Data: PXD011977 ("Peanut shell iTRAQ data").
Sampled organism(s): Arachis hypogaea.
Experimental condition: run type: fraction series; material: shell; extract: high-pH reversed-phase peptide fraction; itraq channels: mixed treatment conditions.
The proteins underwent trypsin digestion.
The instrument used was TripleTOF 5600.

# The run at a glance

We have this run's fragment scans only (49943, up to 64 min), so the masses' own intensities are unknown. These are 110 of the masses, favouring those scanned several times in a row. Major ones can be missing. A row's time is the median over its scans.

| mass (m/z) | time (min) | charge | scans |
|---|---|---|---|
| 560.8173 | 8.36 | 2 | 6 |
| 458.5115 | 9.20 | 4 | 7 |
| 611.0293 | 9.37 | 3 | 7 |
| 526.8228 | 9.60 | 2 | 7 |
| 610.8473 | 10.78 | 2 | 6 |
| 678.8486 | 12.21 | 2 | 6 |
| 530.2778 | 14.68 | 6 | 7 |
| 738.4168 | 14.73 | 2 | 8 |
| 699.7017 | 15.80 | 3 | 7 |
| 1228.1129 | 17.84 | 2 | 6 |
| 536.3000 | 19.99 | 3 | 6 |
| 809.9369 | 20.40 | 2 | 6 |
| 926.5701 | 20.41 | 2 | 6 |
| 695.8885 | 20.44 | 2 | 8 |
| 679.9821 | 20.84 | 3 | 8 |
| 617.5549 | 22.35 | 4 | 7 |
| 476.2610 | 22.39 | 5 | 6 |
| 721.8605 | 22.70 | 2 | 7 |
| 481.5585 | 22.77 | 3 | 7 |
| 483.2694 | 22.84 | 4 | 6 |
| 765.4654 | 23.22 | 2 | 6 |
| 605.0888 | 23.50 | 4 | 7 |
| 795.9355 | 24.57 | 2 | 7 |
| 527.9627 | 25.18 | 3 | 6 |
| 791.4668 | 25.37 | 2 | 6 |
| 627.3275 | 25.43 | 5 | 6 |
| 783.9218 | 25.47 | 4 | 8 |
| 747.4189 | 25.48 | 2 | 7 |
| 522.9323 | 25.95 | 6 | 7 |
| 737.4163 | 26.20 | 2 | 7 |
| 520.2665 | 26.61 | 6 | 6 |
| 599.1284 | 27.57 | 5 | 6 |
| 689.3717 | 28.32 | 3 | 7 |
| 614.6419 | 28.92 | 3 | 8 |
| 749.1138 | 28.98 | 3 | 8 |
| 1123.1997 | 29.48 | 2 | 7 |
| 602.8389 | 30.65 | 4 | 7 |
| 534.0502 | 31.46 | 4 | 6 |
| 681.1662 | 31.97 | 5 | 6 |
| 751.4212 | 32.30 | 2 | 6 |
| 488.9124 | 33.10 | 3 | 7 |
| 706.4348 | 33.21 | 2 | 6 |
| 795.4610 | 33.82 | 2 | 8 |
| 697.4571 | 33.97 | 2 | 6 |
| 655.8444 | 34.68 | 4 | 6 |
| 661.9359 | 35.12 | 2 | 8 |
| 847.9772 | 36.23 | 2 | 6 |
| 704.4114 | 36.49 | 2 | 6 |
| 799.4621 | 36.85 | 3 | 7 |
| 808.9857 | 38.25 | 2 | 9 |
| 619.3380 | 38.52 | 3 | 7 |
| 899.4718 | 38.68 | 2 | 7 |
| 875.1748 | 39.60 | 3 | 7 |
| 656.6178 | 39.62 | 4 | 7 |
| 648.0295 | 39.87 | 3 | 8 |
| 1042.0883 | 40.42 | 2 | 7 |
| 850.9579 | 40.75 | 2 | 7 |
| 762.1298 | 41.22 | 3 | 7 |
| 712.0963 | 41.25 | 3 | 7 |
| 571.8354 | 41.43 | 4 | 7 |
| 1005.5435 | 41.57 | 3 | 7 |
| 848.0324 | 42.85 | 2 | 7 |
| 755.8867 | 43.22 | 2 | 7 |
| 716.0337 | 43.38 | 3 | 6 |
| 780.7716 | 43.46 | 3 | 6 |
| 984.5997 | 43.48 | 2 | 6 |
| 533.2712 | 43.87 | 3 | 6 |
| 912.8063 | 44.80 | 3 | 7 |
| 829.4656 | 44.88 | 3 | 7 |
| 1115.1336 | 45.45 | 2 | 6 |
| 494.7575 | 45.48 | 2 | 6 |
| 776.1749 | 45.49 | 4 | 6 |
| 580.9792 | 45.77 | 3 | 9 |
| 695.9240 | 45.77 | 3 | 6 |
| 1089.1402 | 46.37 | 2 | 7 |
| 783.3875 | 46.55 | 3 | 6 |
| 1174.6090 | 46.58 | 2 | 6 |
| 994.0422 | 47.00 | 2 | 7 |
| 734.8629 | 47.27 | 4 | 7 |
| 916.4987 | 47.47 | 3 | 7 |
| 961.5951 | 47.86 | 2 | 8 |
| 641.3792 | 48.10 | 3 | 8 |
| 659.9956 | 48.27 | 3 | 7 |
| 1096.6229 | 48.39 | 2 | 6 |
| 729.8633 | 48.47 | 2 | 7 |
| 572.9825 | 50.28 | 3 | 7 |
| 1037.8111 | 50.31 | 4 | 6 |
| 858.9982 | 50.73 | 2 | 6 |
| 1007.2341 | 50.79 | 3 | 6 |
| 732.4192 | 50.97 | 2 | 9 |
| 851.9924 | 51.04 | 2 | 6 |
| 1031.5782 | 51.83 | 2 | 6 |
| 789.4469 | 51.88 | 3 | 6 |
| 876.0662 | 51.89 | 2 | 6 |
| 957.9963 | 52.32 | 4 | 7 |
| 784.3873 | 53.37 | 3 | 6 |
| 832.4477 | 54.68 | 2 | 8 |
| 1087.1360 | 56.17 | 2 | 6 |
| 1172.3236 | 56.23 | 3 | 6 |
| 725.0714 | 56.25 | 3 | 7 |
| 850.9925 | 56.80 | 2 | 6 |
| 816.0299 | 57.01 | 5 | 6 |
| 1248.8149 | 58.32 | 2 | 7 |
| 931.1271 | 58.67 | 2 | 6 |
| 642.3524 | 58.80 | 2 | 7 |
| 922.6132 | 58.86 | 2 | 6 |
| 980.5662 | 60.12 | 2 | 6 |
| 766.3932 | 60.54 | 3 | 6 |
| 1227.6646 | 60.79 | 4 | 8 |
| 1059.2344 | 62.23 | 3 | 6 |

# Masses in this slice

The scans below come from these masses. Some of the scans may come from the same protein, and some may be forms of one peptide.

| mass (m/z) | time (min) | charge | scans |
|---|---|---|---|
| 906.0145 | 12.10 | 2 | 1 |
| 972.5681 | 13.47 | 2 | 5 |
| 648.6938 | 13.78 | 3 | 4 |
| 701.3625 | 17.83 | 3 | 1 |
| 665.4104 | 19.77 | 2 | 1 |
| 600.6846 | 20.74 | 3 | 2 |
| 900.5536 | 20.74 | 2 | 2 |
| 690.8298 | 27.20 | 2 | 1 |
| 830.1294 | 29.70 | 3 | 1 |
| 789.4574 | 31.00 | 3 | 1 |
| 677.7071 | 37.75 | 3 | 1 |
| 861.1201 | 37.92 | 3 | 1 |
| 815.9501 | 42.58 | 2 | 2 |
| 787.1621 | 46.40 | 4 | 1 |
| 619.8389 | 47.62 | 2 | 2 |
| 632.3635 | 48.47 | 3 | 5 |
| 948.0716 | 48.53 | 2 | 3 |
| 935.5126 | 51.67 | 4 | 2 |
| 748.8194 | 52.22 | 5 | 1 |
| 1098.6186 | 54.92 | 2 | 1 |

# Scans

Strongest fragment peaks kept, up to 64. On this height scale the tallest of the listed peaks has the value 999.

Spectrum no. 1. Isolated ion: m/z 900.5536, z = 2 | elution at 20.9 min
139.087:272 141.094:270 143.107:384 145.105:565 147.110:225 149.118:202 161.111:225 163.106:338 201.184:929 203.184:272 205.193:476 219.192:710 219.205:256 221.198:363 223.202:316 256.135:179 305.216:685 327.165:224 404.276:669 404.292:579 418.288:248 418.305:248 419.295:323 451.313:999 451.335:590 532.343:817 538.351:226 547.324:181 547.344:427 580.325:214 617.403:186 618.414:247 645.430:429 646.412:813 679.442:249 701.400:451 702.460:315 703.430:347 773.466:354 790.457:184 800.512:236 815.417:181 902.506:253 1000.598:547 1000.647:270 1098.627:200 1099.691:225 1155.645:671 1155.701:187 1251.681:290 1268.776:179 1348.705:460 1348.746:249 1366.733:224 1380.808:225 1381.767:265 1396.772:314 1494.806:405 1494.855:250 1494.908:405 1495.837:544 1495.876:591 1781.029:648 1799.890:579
Peptide call: [iTRAQ8plex]-VQIGAQVVYSK[iTRAQ8plex] (confidence 0.99)
Source protein: a variant or close relative of 20 kDa chaperonin, chloroplastic (Ahy_A03g010753, A0A445DND4)
Fragment assignments: 451.313 (y(1)), 538.351 (y(2)), 701.400 (y(3)), 1098.627 (y(7)), 1155.645 (y(8)), 1268.776 (y(9)), 1396.772 (y(10)), 404.276 (b(1)), 532.343 (b(2)), 645.430 (b(3)), 773.466 (b(5)), 1000.598 (b(7)), 1099.691 (b(8))

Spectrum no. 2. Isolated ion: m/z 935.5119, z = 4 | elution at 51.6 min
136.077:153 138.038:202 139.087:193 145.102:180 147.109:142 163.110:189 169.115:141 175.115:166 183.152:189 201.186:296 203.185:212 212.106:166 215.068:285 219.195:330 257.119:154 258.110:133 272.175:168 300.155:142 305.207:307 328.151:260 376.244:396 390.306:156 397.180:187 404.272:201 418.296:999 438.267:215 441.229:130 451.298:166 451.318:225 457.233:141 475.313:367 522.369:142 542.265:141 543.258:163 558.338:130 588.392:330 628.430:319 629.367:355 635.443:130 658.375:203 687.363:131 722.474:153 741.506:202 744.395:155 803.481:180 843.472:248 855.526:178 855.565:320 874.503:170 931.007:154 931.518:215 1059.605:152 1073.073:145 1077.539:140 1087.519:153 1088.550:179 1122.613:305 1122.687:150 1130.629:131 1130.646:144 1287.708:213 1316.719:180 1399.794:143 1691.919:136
Peptide call: [iTRAQ8plex]-IPIINPSTQQVVGDIPAATK[iTRAQ8plex]EDVDAAVAAAR (confidence 0.90)
Source protein: aminobutyraldehyde dehydrogenase (Ahy_B01g057143, A0A445B0H8)
Fragment assignments: 558.338 (y(6)), 629.367 (y(7)), 744.395 (y(8)), 843.472 (y(9)), 1087.519 (y(11)), 1691.919 (y(14)), 658.375 (y(17)³⁺), 1073.073 (y(19)²⁺), 1122.613 (y(20)²⁺), 418.296 (b(1)), 628.430 (b(3)), 741.506 (b(4)), 855.565 (b(5)), 1122.687 (b(8)-H2O), 390.306 (a(1)), 931.007 (p-H2O⁴⁺), 258.110 (internal DAA), 438.267 (internal PIIN)

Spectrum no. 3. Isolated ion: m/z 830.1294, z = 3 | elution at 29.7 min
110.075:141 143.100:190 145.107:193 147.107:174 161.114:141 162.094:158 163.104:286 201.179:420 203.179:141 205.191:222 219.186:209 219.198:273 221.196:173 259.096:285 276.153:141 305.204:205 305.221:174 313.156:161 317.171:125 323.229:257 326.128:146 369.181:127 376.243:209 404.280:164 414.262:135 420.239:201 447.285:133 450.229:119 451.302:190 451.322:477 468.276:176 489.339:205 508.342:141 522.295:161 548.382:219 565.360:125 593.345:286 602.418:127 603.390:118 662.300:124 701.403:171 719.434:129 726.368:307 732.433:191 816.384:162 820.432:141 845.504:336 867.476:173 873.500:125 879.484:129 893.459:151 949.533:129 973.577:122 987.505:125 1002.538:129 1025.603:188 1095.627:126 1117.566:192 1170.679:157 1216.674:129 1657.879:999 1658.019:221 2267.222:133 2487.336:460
Peptide call: unidentified

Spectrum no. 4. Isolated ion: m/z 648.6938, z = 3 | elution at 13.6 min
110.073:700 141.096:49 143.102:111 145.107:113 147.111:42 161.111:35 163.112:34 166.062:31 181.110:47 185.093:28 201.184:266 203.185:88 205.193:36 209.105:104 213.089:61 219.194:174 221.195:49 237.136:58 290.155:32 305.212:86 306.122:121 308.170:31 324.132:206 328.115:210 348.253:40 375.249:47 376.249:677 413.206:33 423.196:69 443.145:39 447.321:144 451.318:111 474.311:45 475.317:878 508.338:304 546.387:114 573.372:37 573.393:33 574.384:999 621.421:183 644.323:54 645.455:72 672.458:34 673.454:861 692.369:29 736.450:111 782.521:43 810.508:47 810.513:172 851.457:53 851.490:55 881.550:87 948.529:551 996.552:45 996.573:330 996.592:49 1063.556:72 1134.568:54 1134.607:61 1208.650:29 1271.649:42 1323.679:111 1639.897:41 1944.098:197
Peptide call: [iTRAQ8plex]-AVVVHADPDDLGK[iTRAQ8plex] (confidence 0.99)
Source protein: Superoxide dismutase [Cu-Zn] (Ahy_B06g081134, Q1HDS7)
Fragment assignments: 451.318 (y(1)), 508.338 (y(2)), 621.421 (y(3)), 736.450 (y(4)), 948.529 (y(6)), 1063.556 (y(7)), 1271.649 (y(9)), 376.249 (b(1)), 475.317 (b(2)), 574.384 (b(3)), 673.454 (b(4)), 810.513 (b(5)), 881.550 (b(6)), 996.573 (b(7)), 1208.650 (b(9)), 1323.679 (b(10)), 348.253 (a(1)), 447.321 (a(2)), 546.387 (a(3)), 645.455 (a(4)), 782.521 (a(5)), 1944.098 (p), 181.110 (internal HA-CO), 185.093 (internal DP-CO), 209.105 (internal HA), 213.089 (internal DP), 237.136 (internal VH), 308.170 (internal VHA), 324.132 (internal HAD), 328.115 (internal DPD), 423.196 (internal VHAD), 110.073 (imm H), 305.212 (cleaved tag)

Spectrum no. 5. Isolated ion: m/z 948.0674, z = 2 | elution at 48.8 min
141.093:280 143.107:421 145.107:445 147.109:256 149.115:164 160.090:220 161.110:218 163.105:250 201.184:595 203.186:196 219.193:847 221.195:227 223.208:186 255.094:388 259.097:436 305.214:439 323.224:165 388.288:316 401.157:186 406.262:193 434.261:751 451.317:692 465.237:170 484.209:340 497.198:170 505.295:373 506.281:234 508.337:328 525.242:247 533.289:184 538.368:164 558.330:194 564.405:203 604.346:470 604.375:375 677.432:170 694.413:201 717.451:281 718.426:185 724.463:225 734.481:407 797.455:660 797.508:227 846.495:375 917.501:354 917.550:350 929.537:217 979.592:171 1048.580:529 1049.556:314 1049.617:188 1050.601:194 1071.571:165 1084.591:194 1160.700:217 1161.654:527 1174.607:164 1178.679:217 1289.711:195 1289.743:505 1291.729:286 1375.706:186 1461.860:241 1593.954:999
Peptide call: [iTRAQ8plex]-EAVLEAMLK[iTRAQ8plex]PVS (confidence 0.99)
Source protein: fructokinase (Ahy_A07g032155, A0A445C634)
Fragment assignments: 734.481 (y(4)), 1049.617 (y(7)), 1178.679 (y(8)), 1461.860 (y(11)), 434.261 (b(1)), 505.295 (b(2)), 604.375 (b(3)), 717.451 (b(4)), 846.495 (b(5)), 1048.580 (b(7)), 1161.654 (b(8)), 1593.954 (b(9)), 406.262 (a(1)), 677.432 (internal MLK[iTRAQ8plex]), 305.214 (cleaved tag)

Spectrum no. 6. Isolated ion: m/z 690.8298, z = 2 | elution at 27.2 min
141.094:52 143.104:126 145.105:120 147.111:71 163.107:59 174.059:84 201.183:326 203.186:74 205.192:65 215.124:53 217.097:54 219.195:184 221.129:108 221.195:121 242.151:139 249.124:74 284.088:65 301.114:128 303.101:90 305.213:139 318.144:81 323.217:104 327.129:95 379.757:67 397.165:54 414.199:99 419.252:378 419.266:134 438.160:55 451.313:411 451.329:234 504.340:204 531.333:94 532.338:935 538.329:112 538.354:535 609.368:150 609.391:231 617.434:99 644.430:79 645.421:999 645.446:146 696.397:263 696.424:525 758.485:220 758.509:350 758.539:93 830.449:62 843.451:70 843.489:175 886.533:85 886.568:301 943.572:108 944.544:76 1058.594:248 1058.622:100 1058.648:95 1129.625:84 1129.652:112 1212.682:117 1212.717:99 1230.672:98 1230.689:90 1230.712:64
Peptide call: [Acetyl]-MEFTESYK[iTRAQ8plex] (confidence 0.90)
Source protein: WD repeat-containing protein (Ahy_B09g098421, A0A444XRT9)
Fragment assignments: 451.313 (y(1)), 830.449 (y(4)), 174.059 (b(1)), 303.101 (b(2)), 305.213 (cleaved tag)
Further peaks fit a co-eluting peptide: [iTRAQ8plex]-NLILQGDATFSASK[iTRAQ8plex]/3 at m/z 691.72, with 532.338 (b(2)), 538.354 (y(2)), 609.391 (y(3)), 645.421 (b(3)), 696.424 (y(4)), 758.509 (b(4)), 843.489 (y(5)), 886.568 (b(5)), 1129.652 (b(8))

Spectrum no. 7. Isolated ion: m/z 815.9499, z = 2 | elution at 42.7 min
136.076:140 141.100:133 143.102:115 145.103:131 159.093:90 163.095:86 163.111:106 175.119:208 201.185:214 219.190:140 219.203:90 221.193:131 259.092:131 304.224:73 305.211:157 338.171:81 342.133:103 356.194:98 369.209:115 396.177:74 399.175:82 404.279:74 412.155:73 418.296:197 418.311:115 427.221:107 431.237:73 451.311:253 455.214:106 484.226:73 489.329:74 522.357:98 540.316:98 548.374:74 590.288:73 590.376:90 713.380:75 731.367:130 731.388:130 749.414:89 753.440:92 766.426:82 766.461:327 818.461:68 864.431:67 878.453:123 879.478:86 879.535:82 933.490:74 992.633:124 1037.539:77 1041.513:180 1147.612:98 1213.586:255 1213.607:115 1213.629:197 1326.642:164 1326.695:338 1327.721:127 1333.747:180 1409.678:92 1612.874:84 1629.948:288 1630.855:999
Peptide call: [iTRAQ8plex]-LATYFPTINMR (confidence 0.99)
Source protein: a variant or close relative of O-fucosyltransferase family protein (Ahy_B09g094593, A0A444XBP1)
Fragment assignments: 175.119 (y(1)), 731.388 (y(6)), 878.453 (y(7)), 1041.513 (y(8)), 1213.607 (y(10)), 418.296 (b(1)), 489.329 (b(2)), 590.376 (b(3)), 753.440 (b(4)), 713.380 (y(6)-H2O), 136.076 (imm Y), 305.211 (cleaved tag)

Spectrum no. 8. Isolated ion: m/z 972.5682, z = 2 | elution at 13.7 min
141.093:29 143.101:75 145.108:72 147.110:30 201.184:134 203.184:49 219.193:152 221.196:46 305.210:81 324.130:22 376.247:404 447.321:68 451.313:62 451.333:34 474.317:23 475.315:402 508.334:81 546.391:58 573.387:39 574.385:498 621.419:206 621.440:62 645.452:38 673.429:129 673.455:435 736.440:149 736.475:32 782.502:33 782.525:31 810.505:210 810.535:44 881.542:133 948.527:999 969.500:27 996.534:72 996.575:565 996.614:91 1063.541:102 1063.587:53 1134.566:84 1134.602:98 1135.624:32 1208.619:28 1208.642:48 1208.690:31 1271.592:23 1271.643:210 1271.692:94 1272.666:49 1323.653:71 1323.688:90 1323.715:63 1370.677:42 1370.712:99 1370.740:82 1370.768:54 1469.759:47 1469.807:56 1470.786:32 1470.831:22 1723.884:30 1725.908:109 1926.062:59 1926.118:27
Same neutral mass as scan 4, in a different charge state and at about the same time. Recurring here: scan 4's b(10), y(1), y(2), y(3), y(4), y(6), y(7) and y(9).
Peptide call: [iTRAQ8plex]-AVVVHADPDDLGK[iTRAQ8plex] (confidence 0.99)
Source protein: Superoxide dismutase [Cu-Zn] (Ahy_B06g081134, Q1HDS7)
Fragment assignments: 451.313 (y(1)), 508.334 (y(2)), 621.419 (y(3)), 736.440 (y(4)), 948.527 (y(6)), 1063.541 (y(7)), 1134.602 (y(8)), 1271.643 (y(9)), 1370.712 (y(10)), 1469.807 (y(11)), 376.247 (b(1)), 475.315 (b(2)), 574.385 (b(3)), 673.455 (b(4)), 810.505 (b(5)), 881.542 (b(6)), 996.575 (b(7)), 1208.642 (b(9)), 1323.688 (b(10)), 447.321 (a(2)), 546.391 (a(3)), 645.452 (a(4)), 324.130 (internal HAD), 305.210 (cleaved tag)

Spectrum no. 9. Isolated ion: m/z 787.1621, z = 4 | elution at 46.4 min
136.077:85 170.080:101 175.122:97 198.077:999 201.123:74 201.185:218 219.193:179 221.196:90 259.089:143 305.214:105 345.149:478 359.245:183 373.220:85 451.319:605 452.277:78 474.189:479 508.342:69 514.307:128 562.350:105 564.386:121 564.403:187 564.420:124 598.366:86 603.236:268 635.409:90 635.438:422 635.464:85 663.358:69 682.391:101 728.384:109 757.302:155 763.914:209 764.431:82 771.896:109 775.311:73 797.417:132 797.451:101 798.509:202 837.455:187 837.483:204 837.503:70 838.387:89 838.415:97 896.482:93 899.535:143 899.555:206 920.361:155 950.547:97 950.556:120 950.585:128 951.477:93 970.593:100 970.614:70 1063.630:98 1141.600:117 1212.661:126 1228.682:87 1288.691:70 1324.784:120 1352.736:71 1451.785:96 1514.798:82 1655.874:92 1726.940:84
Peptide call: [iTRAQ8plex]-K[iTRAQ8plex]GDTDSVAC[Carbamidomethyl]LAMFGSLELQPEIR (confidence 0.75); alternatively something else (confidence 0.25)
Source protein: O-fucosyltransferase family protein (Ahy_B09g094593, A0A444XBP1), if the peptide is right
Fragment assignments: 175.122 (y(1)), 514.307 (y(4)), 1141.600 (y(10)), 1288.691 (y(11)), 1212.661 (b(6)), 771.896 (b(9)²⁺), 1655.874 (b(10)), 1726.940 (b(11)), 305.214 (cleaved tag)

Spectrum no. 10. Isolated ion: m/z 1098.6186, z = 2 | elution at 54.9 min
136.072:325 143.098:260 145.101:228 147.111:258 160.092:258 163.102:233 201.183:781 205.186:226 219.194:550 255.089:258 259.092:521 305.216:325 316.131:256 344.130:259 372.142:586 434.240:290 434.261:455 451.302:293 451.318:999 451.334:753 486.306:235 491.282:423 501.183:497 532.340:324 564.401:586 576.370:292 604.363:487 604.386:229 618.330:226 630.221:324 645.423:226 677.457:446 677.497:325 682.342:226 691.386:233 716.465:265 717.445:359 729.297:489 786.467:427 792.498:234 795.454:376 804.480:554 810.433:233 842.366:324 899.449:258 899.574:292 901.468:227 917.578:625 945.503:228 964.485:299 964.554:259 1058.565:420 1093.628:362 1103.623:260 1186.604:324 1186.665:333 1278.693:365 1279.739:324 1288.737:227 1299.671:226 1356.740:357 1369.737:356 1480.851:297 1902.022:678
Peptide call: [iTRAQ8plex]-EGILSIWETADIIK[iTRAQ8plex] (confidence 0.99)
Source protein: fructokinase (Ahy_A07g032155, A0A445C634)
Fragment assignments: 451.318 (y(1)), 564.401 (y(2)), 677.497 (y(3)), 792.498 (y(4)), 1093.628 (y(7)), 1279.739 (y(8)), 434.261 (b(1)), 491.282 (b(2)), 604.363 (b(3)), 717.445 (b(4)), 804.480 (b(5)), 917.578 (b(6)), 1103.623 (b(7)), 786.467 (b(5)-H2O), 576.370 (a(3)), 305.216 (cleaved tag)

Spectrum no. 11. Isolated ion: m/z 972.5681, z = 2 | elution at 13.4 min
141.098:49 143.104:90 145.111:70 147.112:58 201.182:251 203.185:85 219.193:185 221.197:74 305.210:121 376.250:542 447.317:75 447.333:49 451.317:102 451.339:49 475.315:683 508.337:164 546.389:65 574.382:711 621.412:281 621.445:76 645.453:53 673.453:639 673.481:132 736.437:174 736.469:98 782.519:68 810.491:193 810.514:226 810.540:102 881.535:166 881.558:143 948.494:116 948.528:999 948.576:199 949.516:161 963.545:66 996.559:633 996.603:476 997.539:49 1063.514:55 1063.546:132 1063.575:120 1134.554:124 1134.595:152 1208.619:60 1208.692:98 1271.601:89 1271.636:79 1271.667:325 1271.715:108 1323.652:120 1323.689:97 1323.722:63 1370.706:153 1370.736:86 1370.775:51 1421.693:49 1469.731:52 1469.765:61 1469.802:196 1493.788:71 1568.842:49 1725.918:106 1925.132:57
The same precursor as scan 8 and at about the same time. The peaks in common include that scan's y(3), y(4), y(6), y(7), y(8), y(9), y(10) and y(11).
Peptide call: [iTRAQ8plex]-AVVVHADPDDLGK[iTRAQ8plex] (confidence 0.99)
Source protein: Superoxide dismutase [Cu-Zn] (Ahy_B06g081134, Q1HDS7)
Fragment assignments: 451.317 (y(1)), 508.337 (y(2)), 621.412 (y(3)), 736.437 (y(4)), 948.528 (y(6)), 1063.546 (y(7)), 1134.595 (y(8)), 1271.667 (y(9)), 1370.736 (y(10)), 1469.802 (y(11)), 1568.842 (y(12)), 376.250 (b(1)), 475.315 (b(2)), 574.382 (b(3)), 673.453 (b(4)), 810.514 (b(5)), 881.558 (b(6)), 996.559 (b(7)), 1323.689 (b(10)), 1493.788 (b(12)), 447.317 (a(2)), 546.389 (a(3)), 782.519 (a(5)), 963.545 (p-H2O²⁺), 305.210 (cleaved tag)

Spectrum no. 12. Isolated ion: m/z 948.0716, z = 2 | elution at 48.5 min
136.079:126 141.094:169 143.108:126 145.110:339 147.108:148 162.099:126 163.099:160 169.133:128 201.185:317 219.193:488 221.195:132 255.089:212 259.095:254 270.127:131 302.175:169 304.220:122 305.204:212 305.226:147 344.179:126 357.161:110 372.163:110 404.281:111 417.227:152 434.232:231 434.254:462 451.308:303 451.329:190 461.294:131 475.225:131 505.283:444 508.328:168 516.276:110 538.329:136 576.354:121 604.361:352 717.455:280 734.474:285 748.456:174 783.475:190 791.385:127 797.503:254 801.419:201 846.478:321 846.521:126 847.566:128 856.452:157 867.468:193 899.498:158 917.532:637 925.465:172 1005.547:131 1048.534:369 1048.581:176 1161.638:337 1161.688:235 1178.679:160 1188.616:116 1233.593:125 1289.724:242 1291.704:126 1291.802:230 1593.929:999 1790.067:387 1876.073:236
The same precursor as scan 5 and at about the same time. The peaks in common include that scan's b(3), b(4), b(5), b(7), b(8), b(9), y(4) and y(8).
Peptide call: [iTRAQ8plex]-EAVLEAMLK[iTRAQ8plex]PVS (confidence 0.99)
Source protein: fructokinase (Ahy_A07g032155, A0A445C634)
Fragment assignments: 302.175 (y(3)), 734.474 (y(4)), 847.566 (y(5)), 1178.679 (y(8)), 434.254 (b(1)), 505.283 (b(2)), 604.361 (b(3)), 717.455 (b(4)), 846.478 (b(5)), 917.532 (b(6)), 1048.581 (b(7)), 1161.638 (b(8)), 1593.929 (b(9)), 1790.067 (b(11)), 899.498 (b(6)-H2O)

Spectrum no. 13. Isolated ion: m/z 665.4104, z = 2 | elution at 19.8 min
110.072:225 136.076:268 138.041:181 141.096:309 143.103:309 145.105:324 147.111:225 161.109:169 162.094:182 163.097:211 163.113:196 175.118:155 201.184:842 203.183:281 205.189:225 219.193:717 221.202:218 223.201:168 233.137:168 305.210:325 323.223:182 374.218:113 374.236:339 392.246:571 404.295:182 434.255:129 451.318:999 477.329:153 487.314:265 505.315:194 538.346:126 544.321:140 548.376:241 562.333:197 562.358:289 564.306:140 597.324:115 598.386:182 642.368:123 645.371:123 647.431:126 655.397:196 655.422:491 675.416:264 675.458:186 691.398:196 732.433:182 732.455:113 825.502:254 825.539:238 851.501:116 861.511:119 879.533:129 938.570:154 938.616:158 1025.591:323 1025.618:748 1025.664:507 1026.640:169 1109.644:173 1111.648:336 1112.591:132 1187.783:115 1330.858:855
Peptide call: [iTRAQ8plex]-SIGLGFK[iTRAQ8plex] (confidence 0.80); alternatively something else (confidence 0.20)
Source protein: Small ribosomal subunit protein uS17 (Ahy_A03g012524, A0A445DTK9), if the peptide is right
Fragment assignments: 451.318 (y(1)), 598.386 (y(2)), 655.397 (y(3)), 825.502 (y(5)), 938.616 (y(6)), 392.246 (b(1)), 562.358 (b(3)), 732.455 (b(5)), 879.533 (b(6)), 487.314 (b(2)-H2O), 861.511 (b(6)-H2O), 477.329 (a(2)), 305.210 (cleaved tag)

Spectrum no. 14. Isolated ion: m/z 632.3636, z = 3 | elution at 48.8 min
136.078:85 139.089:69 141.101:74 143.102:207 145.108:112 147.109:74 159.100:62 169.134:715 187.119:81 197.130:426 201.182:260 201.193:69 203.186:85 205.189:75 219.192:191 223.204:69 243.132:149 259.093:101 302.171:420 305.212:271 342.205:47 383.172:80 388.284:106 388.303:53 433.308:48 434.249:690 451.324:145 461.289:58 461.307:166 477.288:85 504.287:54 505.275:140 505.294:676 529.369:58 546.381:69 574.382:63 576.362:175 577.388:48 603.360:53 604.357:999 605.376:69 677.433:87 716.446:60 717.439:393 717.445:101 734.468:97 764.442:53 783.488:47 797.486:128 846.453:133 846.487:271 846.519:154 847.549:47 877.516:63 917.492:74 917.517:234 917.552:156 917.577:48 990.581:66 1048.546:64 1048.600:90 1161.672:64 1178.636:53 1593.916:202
The same neutral mass as scan 5, at another charge and at about the same time. Shared peaks include that scan's b(2), b(4), b(5), b(8) and y(4).
Peptide call: [iTRAQ8plex]-EAVLEAMLK[iTRAQ8plex]PVS (confidence 0.99)
Source protein: fructokinase (Ahy_A07g032155, A0A445C634)
Fragment assignments: 302.171 (y(3)), 734.468 (y(4)), 847.549 (y(5)), 434.249 (b(1)), 505.294 (b(2)), 604.357 (b(3)), 717.445 (b(4)), 846.487 (b(5)), 917.517 (b(6)), 1048.546 (b(7)), 1161.672 (b(8)), 797.486 (b(9)²⁺), 477.288 (a(2)), 576.362 (a(3)), 677.433 (internal MLK[iTRAQ8plex]), 305.212 (cleaved tag)

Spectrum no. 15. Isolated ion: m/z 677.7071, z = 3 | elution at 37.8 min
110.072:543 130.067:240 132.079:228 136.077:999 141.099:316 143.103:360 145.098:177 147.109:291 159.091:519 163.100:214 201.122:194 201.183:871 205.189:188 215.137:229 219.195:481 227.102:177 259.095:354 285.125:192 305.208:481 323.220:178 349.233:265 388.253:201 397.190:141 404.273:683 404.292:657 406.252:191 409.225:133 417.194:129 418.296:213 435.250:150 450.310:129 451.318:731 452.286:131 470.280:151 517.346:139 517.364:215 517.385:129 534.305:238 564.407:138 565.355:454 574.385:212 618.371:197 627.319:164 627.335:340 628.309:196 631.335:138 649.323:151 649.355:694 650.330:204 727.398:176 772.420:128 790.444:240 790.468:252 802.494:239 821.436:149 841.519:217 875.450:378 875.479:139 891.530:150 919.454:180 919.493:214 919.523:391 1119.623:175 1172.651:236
Peptide call: [iTRAQ8plex]-VLGTDELSAYLNK[iTRAQ8plex] (confidence 0.99)
Source protein: Casein kinase II subunit alpha (Ahy_B01g053050, A0A445AQZ3)
Fragment assignments: 451.318 (y(1)), 565.355 (y(2)), 841.519 (y(4)), 404.273 (b(1)), 517.364 (b(2)), 574.385 (b(3)), 790.468 (b(5)), 919.493 (b(6)), 1119.623 (b(8)), 1172.651 (b(9)-H2O), 136.077 (imm Y)

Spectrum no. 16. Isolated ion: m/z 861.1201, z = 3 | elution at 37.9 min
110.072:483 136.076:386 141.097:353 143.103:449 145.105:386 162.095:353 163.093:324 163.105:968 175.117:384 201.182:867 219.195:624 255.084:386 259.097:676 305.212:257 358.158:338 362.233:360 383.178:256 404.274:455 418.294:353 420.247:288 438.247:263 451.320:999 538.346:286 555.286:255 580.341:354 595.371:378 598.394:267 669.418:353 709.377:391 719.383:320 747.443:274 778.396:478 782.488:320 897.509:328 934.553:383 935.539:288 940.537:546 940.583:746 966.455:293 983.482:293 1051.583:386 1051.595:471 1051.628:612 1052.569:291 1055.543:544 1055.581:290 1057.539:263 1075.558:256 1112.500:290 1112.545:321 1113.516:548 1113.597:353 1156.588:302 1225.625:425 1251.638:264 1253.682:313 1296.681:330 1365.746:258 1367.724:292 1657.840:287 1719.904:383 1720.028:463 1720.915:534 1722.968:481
Peptide call: [iTRAQ8plex]-GAFESMGAGLAM[Oxidation]SPGDIAFK[iTRAQ8plex] (confidence 0.99)
Source protein: Metalloenzyme domain-containing protein (Ahy_A04g017392, A0A445DAV0)
Fragment assignments: 451.320 (y(1)), 598.394 (y(2)), 669.418 (y(3)), 1051.595 (y(7)), 362.233 (b(1)), 580.341 (b(3)), 709.377 (b(4)), 1112.545 (b(9)), 1225.625 (b(10)), 1296.681 (b(11)), 778.396 (b(5)-H2O), 966.455 (b(7)-H2O), 305.212 (cleaved tag)

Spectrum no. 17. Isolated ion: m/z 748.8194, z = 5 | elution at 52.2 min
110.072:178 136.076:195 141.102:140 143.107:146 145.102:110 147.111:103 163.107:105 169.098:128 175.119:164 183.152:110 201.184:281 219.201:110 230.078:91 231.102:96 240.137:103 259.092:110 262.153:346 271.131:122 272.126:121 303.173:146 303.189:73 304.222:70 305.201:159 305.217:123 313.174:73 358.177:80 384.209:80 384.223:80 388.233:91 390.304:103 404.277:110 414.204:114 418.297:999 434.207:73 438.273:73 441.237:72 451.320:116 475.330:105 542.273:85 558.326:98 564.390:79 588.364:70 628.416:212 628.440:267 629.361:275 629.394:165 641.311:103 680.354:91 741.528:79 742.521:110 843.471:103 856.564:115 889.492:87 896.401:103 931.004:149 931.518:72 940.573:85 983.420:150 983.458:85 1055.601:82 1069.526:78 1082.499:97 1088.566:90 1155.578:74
Peptide call: [iTRAQ8plex]-IPIINPSTQQVVGDIPAATK[iTRAQ8plex]EDVDAAVAAAR selected as M+1 (confidence 0.55); alternatively [iTRAQ8plex]-IPIIN[Deamidated]PSTQQVVGDIPAATK[iTRAQ8plex]EDVDAAVAAAR (confidence 0.25); alternatively [iTRAQ8plex]-IPIINPSTQ[Deamidated]QVVGDIPAATK[iTRAQ8plex]EDVDAAVAAAR (confidence 0.05); alternatively [iTRAQ8plex]-IPIINPSTQQ[Deamidated]VVGDIPAATK[iTRAQ8plex]EDVDAAVAAAR (confidence 0.05)
A deamidated peptide is hard to tell from a heavier isotope of the unmodified one.
Source protein: aminobutyraldehyde dehydrogenase (Ahy_B01g057143, A0A445B0H8)
Fragment assignments for the leading candidate: 175.119 (y(1)), 388.233 (y(4)), 558.326 (y(6)), 629.361 (y(7)), 843.471 (y(9)), 418.297 (b(1)), 628.440 (b(3)), 741.528 (b(4)), 1069.526 (y(11)-H2O), 390.304 (a(1)), 240.137 (internal PAA), 272.126 (internal VGD), 384.223 (internal QVVG), 438.273 (internal PIIN)

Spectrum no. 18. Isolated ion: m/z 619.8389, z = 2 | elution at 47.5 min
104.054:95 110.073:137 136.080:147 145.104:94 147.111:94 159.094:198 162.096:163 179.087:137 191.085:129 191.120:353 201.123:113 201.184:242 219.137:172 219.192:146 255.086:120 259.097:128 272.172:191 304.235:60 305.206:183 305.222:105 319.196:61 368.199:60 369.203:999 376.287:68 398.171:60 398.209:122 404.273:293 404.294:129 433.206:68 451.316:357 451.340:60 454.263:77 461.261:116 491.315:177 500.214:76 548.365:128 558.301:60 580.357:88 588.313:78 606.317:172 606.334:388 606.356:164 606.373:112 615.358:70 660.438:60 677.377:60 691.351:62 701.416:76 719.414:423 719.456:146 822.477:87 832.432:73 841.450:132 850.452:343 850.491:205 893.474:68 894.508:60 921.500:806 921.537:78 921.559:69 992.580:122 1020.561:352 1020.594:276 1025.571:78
Peptide call: [iTRAQ8plex]-VSDIMAVLS (confidence 0.99)
Source protein: 20 kDa chaperonin, chloroplastic (Ahy_A03g010753, A0A445DND4)
Fragment assignments: 219.137 (y(2)), 404.273 (b(1)), 491.315 (b(2)), 606.334 (b(3)), 719.414 (b(4)), 850.452 (b(5)), 921.500 (b(6)), 1020.561 (b(7)), 201.123 (y(2)-H2O), 615.358 (y(6)-H2O), 588.313 (b(3)-H2O), 701.416 (b(4)-H2O), 832.432 (b(5)-H2O), 376.287 (a(1)), 104.054 (imm M)

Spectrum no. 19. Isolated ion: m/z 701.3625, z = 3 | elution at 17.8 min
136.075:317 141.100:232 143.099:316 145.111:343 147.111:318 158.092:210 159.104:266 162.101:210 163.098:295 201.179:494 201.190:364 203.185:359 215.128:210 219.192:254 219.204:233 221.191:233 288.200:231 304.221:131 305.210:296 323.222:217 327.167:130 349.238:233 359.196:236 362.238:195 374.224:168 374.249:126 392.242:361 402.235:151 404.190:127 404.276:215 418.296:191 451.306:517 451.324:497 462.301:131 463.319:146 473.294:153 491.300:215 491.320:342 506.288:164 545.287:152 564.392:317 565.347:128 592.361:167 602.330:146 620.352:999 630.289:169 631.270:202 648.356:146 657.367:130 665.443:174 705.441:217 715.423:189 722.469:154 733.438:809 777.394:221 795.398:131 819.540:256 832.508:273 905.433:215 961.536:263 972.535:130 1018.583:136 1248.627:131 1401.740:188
Peptide call: not identified

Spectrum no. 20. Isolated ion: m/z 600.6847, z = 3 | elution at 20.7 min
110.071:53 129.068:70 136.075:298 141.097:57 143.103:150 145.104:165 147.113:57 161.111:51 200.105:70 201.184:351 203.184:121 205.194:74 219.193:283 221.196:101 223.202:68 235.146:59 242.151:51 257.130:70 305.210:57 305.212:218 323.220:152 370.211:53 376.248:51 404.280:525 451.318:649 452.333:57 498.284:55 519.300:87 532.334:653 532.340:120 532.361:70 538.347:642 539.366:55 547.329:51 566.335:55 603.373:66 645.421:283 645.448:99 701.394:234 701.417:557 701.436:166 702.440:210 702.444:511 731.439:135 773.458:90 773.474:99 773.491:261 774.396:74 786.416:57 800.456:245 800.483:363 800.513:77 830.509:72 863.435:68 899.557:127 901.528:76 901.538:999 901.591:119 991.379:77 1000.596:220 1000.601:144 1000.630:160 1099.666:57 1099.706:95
Same neutral mass as scan 1, at another charge and at about the same time. Shared peaks include scan 1's b(1), b(2), b(3), b(5), b(7), y(1) and y(2).
Peptide call: [iTRAQ8plex]-VQIGAQVVYSK[iTRAQ8plex] (confidence 0.99)
Source protein: a variant or close relative of 20 kDa chaperonin, chloroplastic (Ahy_A03g010753, A0A445DND4)
Fragment assignments: 451.318 (y(1)), 538.347 (y(2)), 701.417 (y(3)), 800.483 (y(4)), 899.557 (y(5)), 404.280 (b(1)), 532.340 (b(2)), 645.421 (b(3)), 702.444 (b(4)), 773.474 (b(5)), 901.538 (b(6)), 1000.601 (b(7)), 1099.666 (b(8)), 242.151 (internal QI), 136.075 (imm Y), 305.212 (cleaved tag)

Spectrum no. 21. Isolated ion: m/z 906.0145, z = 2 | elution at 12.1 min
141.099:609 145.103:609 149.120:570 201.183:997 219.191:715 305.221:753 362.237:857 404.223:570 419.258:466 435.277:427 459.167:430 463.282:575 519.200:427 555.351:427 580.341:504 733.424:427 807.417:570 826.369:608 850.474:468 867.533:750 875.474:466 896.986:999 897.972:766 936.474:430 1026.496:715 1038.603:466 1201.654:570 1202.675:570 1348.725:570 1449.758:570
Peptide call: [iTRAQ8plex]-GTFYGNYK[iTRAQ8plex]PR (confidence 0.99)
Source protein: Alcohol dehydrogenase 1 (Ahy_A07g033904, A0A445CAE3)
Fragment assignments: 867.533 (y(4)), 1038.603 (y(6)), 1201.654 (y(7)), 1348.725 (y(8)), 1449.758 (y(9)), 362.237 (b(1)), 463.282 (b(2)), 896.986 (p-H2O²⁺)

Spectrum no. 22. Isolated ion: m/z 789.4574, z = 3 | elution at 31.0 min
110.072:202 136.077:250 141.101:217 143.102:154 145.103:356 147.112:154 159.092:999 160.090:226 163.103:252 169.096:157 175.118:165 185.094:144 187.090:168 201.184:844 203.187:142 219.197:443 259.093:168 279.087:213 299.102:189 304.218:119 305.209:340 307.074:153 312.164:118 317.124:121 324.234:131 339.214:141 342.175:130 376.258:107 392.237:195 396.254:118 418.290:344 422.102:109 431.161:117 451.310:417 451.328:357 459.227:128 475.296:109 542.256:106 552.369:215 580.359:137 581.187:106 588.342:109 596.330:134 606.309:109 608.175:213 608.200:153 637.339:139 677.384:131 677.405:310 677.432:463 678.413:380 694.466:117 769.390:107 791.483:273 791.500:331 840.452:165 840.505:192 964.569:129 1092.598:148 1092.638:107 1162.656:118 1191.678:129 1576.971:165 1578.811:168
Peptide call: IPIINPSTQQVVGDIPAATK[iTRAQ8plex] (confidence 0.65); alternatively something else (confidence 0.35)
Source protein: aminobutyraldehyde dehydrogenase (Ahy_B01g057143, A0A445B0H8), if the peptide is right
Fragment assignments: 451.310 (y(1)), 552.369 (y(2)), 791.500 (y(5)), 396.254 (y(5)²⁺), 588.342 (y(9)²⁺), 324.234 (b(3)), 1092.598 (b(10)), 1191.678 (b(11)), 677.405 (y(4)-NH3), 339.214 (y(4)-NH3²⁺)

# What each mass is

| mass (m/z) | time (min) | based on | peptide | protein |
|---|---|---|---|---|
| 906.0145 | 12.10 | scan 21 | [iTRAQ8plex]-GTFYGNYK[iTRAQ8plex]PR | Alcohol dehydrogenase 1 (A0A445CAE3) |
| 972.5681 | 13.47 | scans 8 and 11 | [iTRAQ8plex]-AVVVHADPDDLGK[iTRAQ8plex] | Superoxide dismutase [Cu-Zn] (Q1HDS7) |
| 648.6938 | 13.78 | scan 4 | [iTRAQ8plex]-AVVVHADPDDLGK[iTRAQ8plex] | Superoxide dismutase [Cu-Zn] (Q1HDS7) |
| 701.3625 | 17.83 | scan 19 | unknown | - |
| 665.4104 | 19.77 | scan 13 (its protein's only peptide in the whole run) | [iTRAQ8plex]-SIGLGFK[iTRAQ8plex] (uncertain) | Small ribosomal subunit protein uS17 (A0A445DTK9), if the peptide is right (rests on one peptide) |
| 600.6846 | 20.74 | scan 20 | [iTRAQ8plex]-VQIGAQVVYSK[iTRAQ8plex] | a variant or close relative of 20 kDa chaperonin, chloroplastic (A0A445DND4) |
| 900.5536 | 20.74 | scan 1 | [iTRAQ8plex]-VQIGAQVVYSK[iTRAQ8plex] | a variant or close relative of 20 kDa chaperonin, chloroplastic (A0A445DND4) |
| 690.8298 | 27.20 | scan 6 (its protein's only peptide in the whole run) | [Acetyl]-MEFTESYK[iTRAQ8plex] | WD repeat-containing protein (A0A444XRT9) (rests on one peptide) |
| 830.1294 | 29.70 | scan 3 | unknown | - |
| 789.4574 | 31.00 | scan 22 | IPIINPSTQQVVGDIPAATK[iTRAQ8plex] (uncertain) | aminobutyraldehyde dehydrogenase (A0A445B0H8), if the peptide is right |
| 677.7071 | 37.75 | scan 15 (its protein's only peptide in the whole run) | [iTRAQ8plex]-VLGTDELSAYLNK[iTRAQ8plex] | Casein kinase II subunit alpha (A0A445AQZ3) (rests on one peptide) |
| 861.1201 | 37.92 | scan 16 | [iTRAQ8plex]-GAFESMGAGLAM[Oxidation]SPGDIAFK[iTRAQ8plex] | Metalloenzyme domain-containing protein (A0A445DAV0) |
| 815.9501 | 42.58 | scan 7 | [iTRAQ8plex]-LATYFPTINMR | a variant or close relative of O-fucosyltransferase family protein (A0A444XBP1) |
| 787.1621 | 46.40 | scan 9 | [iTRAQ8plex]-K[iTRAQ8plex]GDTDSVAC[Carbamidomethyl]LAMFGSLELQPEIR (uncertain) | O-fucosyltransferase family protein (A0A444XBP1), if the peptide is right |
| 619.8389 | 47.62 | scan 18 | [iTRAQ8plex]-VSDIMAVLS | 20 kDa chaperonin, chloroplastic (A0A445DND4) |
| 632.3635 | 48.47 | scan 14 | [iTRAQ8plex]-EAVLEAMLK[iTRAQ8plex]PVS | fructokinase (A0A445C634) |
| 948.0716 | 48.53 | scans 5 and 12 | [iTRAQ8plex]-EAVLEAMLK[iTRAQ8plex]PVS | fructokinase (A0A445C634) |
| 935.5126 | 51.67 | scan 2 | [iTRAQ8plex]-IPIINPSTQQVVGDIPAATK[iTRAQ8plex]EDVDAAVAAAR | aminobutyraldehyde dehydrogenase (A0A445B0H8) |
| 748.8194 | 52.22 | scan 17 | [iTRAQ8plex]-IPIINPSTQQVVGDIPAATK[iTRAQ8plex]EDVDAAVAAAR selected as M+1 (uncertain) | aminobutyraldehyde dehydrogenase (A0A445B0H8) |
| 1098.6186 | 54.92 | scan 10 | [iTRAQ8plex]-EGILSIWETADIIK[iTRAQ8plex] | fructokinase (A0A445C634) |

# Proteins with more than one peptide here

- Scans 1, 18 and 20: 2 peptides of 20 kDa chaperonin, chloroplastic (Ahy_A03g010753, A0A445DND4) or of its close relatives.
- Scans 5, 10, 12 and 14: 2 peptides of fructokinase (Ahy_A07g032155, A0A445C634). These scans cover residues 246-259 and 377-388 of its 388 residues.